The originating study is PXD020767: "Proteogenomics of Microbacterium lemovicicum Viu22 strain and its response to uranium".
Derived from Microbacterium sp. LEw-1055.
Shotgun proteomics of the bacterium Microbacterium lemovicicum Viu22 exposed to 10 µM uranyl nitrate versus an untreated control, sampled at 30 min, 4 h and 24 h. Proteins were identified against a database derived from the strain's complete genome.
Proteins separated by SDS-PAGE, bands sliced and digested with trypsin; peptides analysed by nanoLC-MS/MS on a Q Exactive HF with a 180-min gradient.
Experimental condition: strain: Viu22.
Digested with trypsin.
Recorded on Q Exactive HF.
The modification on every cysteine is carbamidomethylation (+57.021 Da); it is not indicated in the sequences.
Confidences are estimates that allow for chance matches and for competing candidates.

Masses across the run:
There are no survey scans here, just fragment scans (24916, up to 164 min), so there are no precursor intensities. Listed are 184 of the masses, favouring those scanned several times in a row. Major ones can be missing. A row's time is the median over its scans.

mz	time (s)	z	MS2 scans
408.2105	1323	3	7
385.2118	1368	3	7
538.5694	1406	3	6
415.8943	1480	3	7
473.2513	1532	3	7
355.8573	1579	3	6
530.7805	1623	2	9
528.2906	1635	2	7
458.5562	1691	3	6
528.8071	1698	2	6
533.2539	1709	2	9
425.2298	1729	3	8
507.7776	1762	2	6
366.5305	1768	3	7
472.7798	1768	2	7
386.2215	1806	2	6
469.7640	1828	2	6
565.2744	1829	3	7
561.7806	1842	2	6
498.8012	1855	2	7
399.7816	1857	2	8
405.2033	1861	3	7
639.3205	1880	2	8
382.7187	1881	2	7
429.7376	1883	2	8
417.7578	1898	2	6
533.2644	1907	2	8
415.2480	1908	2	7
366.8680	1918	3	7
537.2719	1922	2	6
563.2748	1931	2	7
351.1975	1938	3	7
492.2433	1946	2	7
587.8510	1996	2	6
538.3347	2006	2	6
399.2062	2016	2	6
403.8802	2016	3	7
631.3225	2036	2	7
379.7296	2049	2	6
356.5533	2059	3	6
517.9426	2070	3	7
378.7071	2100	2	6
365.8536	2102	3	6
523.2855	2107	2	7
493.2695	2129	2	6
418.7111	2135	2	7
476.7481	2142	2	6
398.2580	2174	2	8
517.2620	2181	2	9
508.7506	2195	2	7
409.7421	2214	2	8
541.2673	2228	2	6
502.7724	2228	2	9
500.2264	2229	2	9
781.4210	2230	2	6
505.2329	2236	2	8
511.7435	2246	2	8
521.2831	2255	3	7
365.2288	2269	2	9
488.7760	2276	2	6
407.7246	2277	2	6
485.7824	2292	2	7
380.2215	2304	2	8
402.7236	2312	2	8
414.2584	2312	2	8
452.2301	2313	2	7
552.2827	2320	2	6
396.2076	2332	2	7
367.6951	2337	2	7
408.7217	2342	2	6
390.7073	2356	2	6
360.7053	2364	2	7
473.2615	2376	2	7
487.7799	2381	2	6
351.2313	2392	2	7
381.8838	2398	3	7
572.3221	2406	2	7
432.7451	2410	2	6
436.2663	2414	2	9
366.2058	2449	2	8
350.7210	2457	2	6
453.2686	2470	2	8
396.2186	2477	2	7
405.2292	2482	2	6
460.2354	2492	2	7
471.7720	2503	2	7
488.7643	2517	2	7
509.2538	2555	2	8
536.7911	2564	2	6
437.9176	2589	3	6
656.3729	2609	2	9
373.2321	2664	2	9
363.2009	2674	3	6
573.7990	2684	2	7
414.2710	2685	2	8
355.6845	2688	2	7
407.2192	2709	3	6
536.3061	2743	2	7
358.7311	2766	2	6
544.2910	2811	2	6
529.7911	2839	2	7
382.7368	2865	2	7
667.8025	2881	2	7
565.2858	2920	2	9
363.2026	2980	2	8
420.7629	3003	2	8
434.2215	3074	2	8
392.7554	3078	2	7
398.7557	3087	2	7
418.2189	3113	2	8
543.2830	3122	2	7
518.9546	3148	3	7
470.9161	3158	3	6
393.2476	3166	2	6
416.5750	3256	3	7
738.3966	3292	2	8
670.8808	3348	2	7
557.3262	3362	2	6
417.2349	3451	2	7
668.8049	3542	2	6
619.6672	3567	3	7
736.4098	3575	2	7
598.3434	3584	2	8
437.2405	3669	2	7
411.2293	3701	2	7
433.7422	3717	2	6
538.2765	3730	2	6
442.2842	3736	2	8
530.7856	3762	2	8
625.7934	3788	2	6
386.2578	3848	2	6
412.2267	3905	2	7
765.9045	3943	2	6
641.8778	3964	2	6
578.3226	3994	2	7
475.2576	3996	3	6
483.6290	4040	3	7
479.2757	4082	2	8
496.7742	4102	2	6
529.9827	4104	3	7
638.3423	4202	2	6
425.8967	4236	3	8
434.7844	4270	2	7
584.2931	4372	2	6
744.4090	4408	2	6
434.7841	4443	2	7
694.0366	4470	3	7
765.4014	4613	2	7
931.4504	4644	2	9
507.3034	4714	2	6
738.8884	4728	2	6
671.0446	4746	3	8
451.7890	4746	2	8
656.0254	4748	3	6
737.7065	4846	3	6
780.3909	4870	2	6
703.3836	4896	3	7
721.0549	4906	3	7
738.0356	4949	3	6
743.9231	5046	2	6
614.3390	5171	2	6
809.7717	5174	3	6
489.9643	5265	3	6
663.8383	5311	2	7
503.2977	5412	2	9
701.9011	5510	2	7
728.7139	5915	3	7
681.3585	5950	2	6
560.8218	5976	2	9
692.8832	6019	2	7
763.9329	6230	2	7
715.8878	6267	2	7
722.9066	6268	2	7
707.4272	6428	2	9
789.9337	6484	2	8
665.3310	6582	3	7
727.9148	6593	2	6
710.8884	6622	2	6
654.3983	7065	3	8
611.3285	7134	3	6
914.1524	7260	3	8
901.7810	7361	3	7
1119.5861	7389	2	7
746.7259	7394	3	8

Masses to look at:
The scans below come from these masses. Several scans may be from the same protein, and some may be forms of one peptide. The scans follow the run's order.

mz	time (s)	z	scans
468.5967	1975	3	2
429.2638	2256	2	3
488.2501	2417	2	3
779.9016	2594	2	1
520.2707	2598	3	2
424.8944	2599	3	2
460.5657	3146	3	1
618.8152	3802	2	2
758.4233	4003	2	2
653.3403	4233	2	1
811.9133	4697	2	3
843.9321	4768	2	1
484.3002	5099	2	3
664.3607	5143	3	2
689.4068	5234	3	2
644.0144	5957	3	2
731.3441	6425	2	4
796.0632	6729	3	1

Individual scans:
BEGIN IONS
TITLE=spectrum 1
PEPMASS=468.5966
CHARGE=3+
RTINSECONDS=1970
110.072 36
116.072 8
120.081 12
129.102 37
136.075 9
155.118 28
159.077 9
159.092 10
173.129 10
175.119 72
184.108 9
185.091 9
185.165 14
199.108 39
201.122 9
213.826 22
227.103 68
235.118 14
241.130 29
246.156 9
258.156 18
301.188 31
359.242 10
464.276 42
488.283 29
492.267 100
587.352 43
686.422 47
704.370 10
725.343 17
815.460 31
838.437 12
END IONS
Interpretation: TRPHPEVVELAR
Certainty: very strong, 99%
Peak labels: 110.07 imm. H, 175.12 y1, 199.11 int PE-CO, 227.10 int PE, 235.12 int PH, 241.13 b2-NH3, 246.16 y2, 258.16 b2, 359.24 y3, 464.28 a4, 488.28 y4, 492.27 b4, 587.35 y5, 686.42 y6, 815.46 y7

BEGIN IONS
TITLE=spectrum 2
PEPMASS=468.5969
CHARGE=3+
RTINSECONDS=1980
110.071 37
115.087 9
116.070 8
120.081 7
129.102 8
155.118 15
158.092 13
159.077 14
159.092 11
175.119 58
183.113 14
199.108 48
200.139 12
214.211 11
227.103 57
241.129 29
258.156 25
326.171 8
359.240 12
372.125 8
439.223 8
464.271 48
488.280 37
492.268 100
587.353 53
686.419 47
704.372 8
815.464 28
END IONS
Same precursor as scan 1 and at about the same time. The peaks in common include that scan's b2, b4, y1, y3, y4, y5, y6 and y7.
Interpretation: TRPHPEVVELAR
Certainty: very strong, 99%
Peak labels: 110.07 imm. H, 158.09 y1-NH3, 175.12 y1, 199.11 int PE-CO, 227.10 int PE, 241.13 b2-NH3, 258.16 b2, 326.17 int PEV, 359.24 y3, 464.27 a4, 488.28 y4, 492.27 b4, 587.35 y5, 686.42 y6, 815.46 y7

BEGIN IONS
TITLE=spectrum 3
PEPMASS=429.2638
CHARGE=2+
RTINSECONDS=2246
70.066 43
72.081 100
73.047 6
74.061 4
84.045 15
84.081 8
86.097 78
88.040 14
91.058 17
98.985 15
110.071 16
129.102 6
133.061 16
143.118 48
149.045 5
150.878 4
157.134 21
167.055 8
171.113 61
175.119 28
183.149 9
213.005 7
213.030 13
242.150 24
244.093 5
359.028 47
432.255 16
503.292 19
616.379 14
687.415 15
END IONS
Interpretation: VAALASAVR
Certainty: very strong, 99%
Protein: a variant or close relative of Gamma-glutamyl phosphate reductase (proA, A0A2T7WPD1, Microbacterium testaceum)
Peak labels: 72.08 imm. V, 86.10 imm. L/I, 143.12 a2, 171.11 b2, 175.12 y1, 242.15 b3, 432.26 y4, 503.29 y5, 616.38 y6, 687.42 y7

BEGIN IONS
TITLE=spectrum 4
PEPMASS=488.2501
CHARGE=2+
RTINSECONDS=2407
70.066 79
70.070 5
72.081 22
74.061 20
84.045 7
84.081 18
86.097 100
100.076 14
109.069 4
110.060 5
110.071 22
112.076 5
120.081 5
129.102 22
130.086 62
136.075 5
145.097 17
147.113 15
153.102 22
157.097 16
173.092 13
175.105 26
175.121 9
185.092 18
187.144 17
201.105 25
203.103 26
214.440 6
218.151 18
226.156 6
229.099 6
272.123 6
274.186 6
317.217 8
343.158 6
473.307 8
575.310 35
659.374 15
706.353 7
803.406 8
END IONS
Interpretation: ATPMGEITR
Certainty: very strong, 98%
Peak labels: 70.07 imm. P, 74.06 imm. T, 84.05 imm. E-H2O, 86.10 imm. L/I, 145.10 a2, 173.09 b2, 175.12 y1, 575.31 y5, 706.35 y6, 803.41 y7

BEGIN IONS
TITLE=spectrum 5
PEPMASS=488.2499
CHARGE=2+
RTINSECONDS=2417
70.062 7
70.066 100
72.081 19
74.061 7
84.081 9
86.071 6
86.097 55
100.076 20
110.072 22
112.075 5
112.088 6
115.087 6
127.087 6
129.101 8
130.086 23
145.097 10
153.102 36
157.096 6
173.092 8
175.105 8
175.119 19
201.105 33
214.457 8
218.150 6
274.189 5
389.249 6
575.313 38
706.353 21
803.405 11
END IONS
Same precursor as scan 4 and at about the same time. Shared peaks include scan 4's b2, y1, y5, y6 and y7.
Interpretation: ATPMGEITR
Certainty: very strong, 99%
Peak labels: 70.07 imm. P, 74.06 imm. T, 86.10 imm. L/I, 112.09 imm. R-NH3, 145.10 a2, 173.09 b2, 175.12 y1, 389.25 y3, 575.31 y5, 706.35 y6, 803.41 y7

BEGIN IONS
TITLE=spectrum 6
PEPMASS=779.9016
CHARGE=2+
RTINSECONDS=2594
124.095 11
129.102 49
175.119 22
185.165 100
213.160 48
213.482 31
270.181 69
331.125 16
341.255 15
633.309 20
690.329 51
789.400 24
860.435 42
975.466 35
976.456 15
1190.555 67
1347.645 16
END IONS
Interpretation: LVGVSQDAVGHSAYR
Certainty: very strong, 99%
Peak labels: 175.12 y1, 185.17 a2, 213.16 b2, 270.18 b3, 331.13 int SQD, 633.31 y5, 690.33 y6, 789.40 y7, 860.44 y8, 975.47 y9, 1190.56 y11

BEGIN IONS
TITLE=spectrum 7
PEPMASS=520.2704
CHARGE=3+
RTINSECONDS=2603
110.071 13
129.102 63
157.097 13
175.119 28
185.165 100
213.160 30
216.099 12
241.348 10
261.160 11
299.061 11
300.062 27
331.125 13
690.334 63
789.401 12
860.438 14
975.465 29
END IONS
The same neutral mass as scan 6, in a different charge state and at about the same time. Shared peaks include scan 6's b2, y1, y6, y7, y8 and y9.
Interpretation: LVGVSQDAVGHSAYR
Certainty: strong, 90%
Peak labels: 110.07 imm. H, 129.10 int VG-CO, 157.10 int VG, 175.12 y1, 185.17 a2, 213.16 b2, 216.10 int SQ, 331.13 int SQD, 690.33 y6, 789.40 y7, 860.44 y8, 975.47 y9

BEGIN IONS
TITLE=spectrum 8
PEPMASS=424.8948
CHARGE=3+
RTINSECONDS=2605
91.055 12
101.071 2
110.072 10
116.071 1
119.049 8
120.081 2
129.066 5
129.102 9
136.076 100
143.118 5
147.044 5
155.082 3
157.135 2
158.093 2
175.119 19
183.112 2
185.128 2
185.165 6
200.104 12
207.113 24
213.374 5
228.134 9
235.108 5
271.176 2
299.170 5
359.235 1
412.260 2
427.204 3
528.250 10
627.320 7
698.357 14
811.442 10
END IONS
Interpretation: YAGAVLAVTHDR
Certainty: very strong, 99%
Peak labels: 101.07 int AG-CO, 110.07 imm. H, 129.07 int AG, 136.08 imm. Y, 157.14 int LA-CO, 158.09 y1-NH3, 175.12 y1, 185.13 int LA, 200.10 int AGA, 207.11 a2, 228.13 int GAV, 235.11 b2, 299.17 int AGAV, 427.20 y3, 528.25 y4, 627.32 y5, 698.36 y6, 811.44 y7

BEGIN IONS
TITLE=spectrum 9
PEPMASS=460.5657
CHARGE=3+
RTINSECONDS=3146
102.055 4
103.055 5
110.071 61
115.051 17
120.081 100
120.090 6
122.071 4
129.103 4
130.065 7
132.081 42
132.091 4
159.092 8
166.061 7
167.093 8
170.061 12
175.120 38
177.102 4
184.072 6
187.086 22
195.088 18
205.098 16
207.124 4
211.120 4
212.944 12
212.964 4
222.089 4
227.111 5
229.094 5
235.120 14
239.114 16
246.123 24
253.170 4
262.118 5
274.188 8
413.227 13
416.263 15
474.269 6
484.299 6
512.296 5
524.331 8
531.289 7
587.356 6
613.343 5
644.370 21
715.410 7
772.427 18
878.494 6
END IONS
Interpretation: SWNNPHLDIQR
Certainty: very strong, 98%
Peak labels: 110.07 imm. H, 159.09 imm. W, 175.12 y1, 246.12 a2, 416.26 y3, 531.29 y4, 644.37 y5, 878.49 y7

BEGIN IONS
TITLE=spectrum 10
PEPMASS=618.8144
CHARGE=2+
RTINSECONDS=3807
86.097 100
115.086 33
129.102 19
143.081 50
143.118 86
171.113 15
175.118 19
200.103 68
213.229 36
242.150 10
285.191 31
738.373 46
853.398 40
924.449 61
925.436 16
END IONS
Interpretation: AAGIADSFTVER
Certainty: very strong, 99%
Peak labels: 86.10 imm. L/I, 115.09 a2, 143.08 b2, 143.12 int GI-CO, 171.11 int GI, 175.12 y1, 200.10 b3, 242.15 int AGI, 738.37 y6, 853.40 y7, 924.45 y8

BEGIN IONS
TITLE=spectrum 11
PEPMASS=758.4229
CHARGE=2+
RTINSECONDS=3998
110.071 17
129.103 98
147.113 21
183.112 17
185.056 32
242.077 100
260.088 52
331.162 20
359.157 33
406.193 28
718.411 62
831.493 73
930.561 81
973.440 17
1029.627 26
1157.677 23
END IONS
Interpretation: DSGVQVVIALKDGSK
Certainty: very strong, 99%
Protein: Ketol-acid reductoisomerase (NADP(+)) (ilvC, A0A147F7R1, Microbacterium testaceum)
Peak labels: 129.10 y1-H2O, 147.11 y1, 185.06 b2-H2O, 242.08 b3-H2O, 260.09 b3, 331.16 a4, 359.16 b4, 406.19 y4, 718.41 y7, 831.49 y8, 930.56 y9, 1029.63 y10

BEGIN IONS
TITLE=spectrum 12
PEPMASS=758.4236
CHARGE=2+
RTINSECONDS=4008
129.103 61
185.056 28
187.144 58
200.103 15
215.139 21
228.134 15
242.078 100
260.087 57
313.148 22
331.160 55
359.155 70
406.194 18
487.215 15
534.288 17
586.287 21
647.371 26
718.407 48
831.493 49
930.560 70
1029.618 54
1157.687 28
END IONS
Same precursor as scan 11 and at about the same time. Recurring here: that scan's b3, b4, y4, y7, y8 and y9.
Interpretation: DSGVQVVIALKDGSK
Certainty: very strong, 99%
Protein: Ketol-acid reductoisomerase (NADP(+)) (ilvC, A0A147F7R1, Microbacterium testaceum)
Peak labels: 129.10 y1-H2O, 185.06 b2-H2O, 228.13 int VQ, 242.08 b3-H2O, 260.09 b3, 331.16 a4, 359.16 b4, 406.19 y4, 487.22 b5, 534.29 y5, 586.29 b6, 647.37 y6, 718.41 y7, 831.49 y8, 930.56 y9, 1157.69 y11

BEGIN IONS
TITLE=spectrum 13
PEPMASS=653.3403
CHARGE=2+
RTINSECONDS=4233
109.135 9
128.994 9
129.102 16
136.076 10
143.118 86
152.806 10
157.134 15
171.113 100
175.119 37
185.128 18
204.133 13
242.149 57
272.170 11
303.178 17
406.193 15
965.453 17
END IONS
Interpretation: VAAVTDMLVSDGK
Certainty: strong, 90%
Peak labels: 129.10 y1-H2O, 143.12 a2, 171.11 b2, 204.13 y2, 242.15 b3, 406.19 y4, 965.45 y9

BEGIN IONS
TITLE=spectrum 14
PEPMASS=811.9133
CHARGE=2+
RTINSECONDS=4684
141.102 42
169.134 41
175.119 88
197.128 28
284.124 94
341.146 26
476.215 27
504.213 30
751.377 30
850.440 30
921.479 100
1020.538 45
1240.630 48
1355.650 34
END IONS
Interpretation: VPADGYVAVQAYVDR
Certainty: very strong, 99%
Peak labels: 169.13 a2, 175.12 y1, 197.13 b2, 284.12 int PAD, 341.15 int PADG, 751.38 y6, 850.44 y7, 921.48 y8, 1020.54 y9, 1240.63 y11, 1355.65 y12

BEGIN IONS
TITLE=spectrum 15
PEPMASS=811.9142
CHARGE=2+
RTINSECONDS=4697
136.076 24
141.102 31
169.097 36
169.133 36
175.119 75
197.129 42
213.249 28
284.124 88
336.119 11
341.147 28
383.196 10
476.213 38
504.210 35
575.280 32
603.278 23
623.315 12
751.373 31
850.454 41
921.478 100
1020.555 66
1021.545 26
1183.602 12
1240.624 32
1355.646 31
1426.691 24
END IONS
The same precursor as scan 14 and at about the same time. Recurring here: scan 14's b2, y1, y6, y7, y8, y9, y11 and y12.
Interpretation: VPADGYVAVQAYVDR
Certainty: very strong, 98%
Peak labels: 136.08 imm. Y, 141.10 int PA-CO, 169.10 int PA, 169.13 a2, 175.12 y1, 197.13 b2, 284.12 int PAD, 336.12 int DGY, 341.15 int PADG, 383.20 b4, 504.21 int PADGY, 575.28 a6, 603.28 b6, 623.32 y5, 751.37 y6, 850.45 y7, 921.48 y8, 1020.56 y9, 1183.60 y10, 1240.62 y11, 1355.65 y12, 1426.69 y13

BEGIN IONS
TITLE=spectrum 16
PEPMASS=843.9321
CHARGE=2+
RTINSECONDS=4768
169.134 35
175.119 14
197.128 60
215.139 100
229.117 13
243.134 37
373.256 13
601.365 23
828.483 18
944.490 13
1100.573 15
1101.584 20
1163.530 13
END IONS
Interpretation: EIVEDSADQVVEVVR
Certainty: strong, 90%
Peak labels: 175.12 y1, 215.14 a2, 229.12 int VE, 243.13 b2, 373.26 y3, 601.37 y5, 828.48 y7, 1101.58 y10

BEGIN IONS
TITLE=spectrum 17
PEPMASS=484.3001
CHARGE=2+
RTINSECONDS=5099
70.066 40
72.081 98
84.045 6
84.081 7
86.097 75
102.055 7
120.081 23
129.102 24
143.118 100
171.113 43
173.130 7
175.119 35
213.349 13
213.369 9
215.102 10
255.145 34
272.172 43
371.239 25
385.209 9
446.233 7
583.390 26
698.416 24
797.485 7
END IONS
Interpretation: GIVDVLVPR
Certainty: strong, 85%
Lower-ranked matches: GLVDVLVPR (very weak, 15%)
I/L variants: identical fragment masses.
Protein: Gamma-glutamyl phosphate reductase (proA, A0A2T7WPD1, Microbacterium testaceum)
Peak labels for the leading candidate: 70.07 imm. P, 72.08 imm. V, 86.10 imm. L/I, 143.12 a2, 171.11 b2, 175.12 y1, 215.10 int VD, 255.15 y2-NH3, 272.17 y2, 371.24 y3, 385.21 b4, 583.39 y5, 698.42 y6, 797.49 y7

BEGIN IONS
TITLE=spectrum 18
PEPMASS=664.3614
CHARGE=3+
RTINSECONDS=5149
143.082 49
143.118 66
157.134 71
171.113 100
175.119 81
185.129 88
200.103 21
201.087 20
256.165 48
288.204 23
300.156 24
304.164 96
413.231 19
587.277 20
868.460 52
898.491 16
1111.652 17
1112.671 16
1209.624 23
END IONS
Interpretation: VAELVAQAGANVNEVLHTR
Certainty: strong, 90%
Peak labels: 143.12 a2, 171.11 b2, 175.12 y1, 200.10 int AQ, 201.09 int AE, 300.16 b3, 413.23 b4, 868.46 y7, 1209.62 y11

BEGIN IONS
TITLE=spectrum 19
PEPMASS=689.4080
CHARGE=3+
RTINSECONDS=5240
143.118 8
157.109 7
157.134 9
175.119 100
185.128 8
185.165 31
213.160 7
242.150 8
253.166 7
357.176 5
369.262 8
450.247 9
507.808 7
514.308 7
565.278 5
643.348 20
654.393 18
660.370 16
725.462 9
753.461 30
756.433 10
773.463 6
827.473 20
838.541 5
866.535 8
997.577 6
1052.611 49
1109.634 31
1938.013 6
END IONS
Interpretation: VIRDGIVLADGLAIESLRR
Certainty: very strong, 99%
Peak labels: 157.11 y1-H2O, 157.13 int LA-CO, 175.12 y1, 185.13 int LA, 185.17 a2, 213.16 b2, 242.15 int GLA, 357.18 int LADG, 369.26 b3, 507.81 y9++, 514.31 y4-NH3, 643.35 y5-NH3, 654.39 b6, 753.46 b7, 756.43 y6-NH3, 773.46 y6, 827.47 y7-NH3, 997.58 y9-NH3, 1052.61 b10, 1109.63 b11

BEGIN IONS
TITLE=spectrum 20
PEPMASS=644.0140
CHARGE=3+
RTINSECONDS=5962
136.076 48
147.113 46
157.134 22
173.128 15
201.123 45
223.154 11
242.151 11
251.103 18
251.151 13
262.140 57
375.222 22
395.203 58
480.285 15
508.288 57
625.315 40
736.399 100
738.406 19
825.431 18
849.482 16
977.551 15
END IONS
Interpretation: SGIHIIDLQQSLSYIDK
Certainty: very strong, 99%
Peak labels: 136.08 imm. Y, 147.11 y1, 173.13 int SL-CO, 201.12 int SL, 223.15 int IH-CO, 242.15 int LQ, 251.10 int SY, 251.15 int IH, 262.14 y2, 375.22 y3, 395.20 b4, 508.29 b5, 625.32 y5, 736.40 b7, 738.41 y6, 825.43 y7, 849.48 b8, 977.55 b9

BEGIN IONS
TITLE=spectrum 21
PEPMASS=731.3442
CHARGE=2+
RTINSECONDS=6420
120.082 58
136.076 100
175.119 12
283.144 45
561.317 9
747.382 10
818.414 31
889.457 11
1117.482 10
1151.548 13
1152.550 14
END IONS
Interpretation: YFDFAAGELSWR
Certainty: very strong, 99%
Peak labels: 120.08 imm. F, 136.08 imm. Y, 175.12 y1, 283.14 a2, 561.32 y4, 747.38 y6, 818.41 y7, 889.46 y8, 1151.55 y10, 1152.55 y10 13C

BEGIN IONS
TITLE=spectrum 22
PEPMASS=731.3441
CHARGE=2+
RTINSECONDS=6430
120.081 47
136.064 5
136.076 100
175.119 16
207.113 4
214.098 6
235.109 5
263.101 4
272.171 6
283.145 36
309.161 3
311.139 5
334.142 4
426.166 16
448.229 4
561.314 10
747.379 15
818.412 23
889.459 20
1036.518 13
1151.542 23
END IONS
Same precursor as scan 21 and at about the same time. The peaks in common include scan 21's y1, y4, y6, y7, y8 and y10.
Interpretation: YFDFAAGELSWR
Certainty: very strong, 99%
Peak labels: 120.08 imm. F, 136.08 imm. Y, 175.12 y1, 235.11 int FD-CO, 263.10 int FD, 283.15 a2, 311.14 b2, 334.14 int DFA, 426.17 b3, 448.23 y3, 561.31 y4, 747.38 y6, 818.41 y7, 889.46 y8, 1036.52 y9, 1151.54 y10

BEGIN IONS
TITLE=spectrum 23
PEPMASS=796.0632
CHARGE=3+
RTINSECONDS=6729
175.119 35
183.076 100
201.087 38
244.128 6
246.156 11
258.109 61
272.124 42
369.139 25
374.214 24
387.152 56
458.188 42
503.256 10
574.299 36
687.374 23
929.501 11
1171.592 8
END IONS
Interpretation: [+42.0106]-SAADALTEEERLELELAEQAR
Certainty: very strong, 99%
Peak labels: 175.12 y1, 183.08 b2-H2O, 201.09 b2, 244.13 a3, 246.16 y2, 258.11 int EQ, 272.12 b3, 369.14 b4-H2O, 374.21 y3, 387.15 b4, 458.19 b5, 503.26 y4, 574.30 y5, 687.37 y6, 929.50 y8

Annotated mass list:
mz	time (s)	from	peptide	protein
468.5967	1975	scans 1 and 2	TRPHPEVVELAR	-
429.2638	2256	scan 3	VAALASAVR	a variant or close relative of proA
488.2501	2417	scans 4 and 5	ATPMGEITR	-
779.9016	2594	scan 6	LVGVSQDAVGHSAYR	-
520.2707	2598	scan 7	LVGVSQDAVGHSAYR	-
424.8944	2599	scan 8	YAGAVLAVTHDR	-
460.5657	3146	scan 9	SWNNPHLDIQR	-
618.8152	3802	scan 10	AAGIADSFTVER	-
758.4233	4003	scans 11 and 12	DSGVQVVIALKDGSK	ilvC
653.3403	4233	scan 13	VAAVTDMLVSDGK	-
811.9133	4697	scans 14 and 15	VPADGYVAVQAYVDR	-
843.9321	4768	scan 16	EIVEDSADQVVEVVR	-
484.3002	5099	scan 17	GIVDVLVPR	proA
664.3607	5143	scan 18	VAELVAQAGANVNEVLHTR	-
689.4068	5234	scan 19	VIRDGIVLADGLAIESLRR	-
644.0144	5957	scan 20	SGIHIIDLQQSLSYIDK	-
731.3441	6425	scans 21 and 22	YFDFAAGELSWR	-
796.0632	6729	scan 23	[+42.0106]-SAADALTEEERLELELAEQAR	-

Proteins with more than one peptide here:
- Scans 3 and 17: 2 peptides of Gamma-glutamyl phosphate reductase (proA, A0A2T7WPD1, Microbacterium testaceum) or of its close relatives.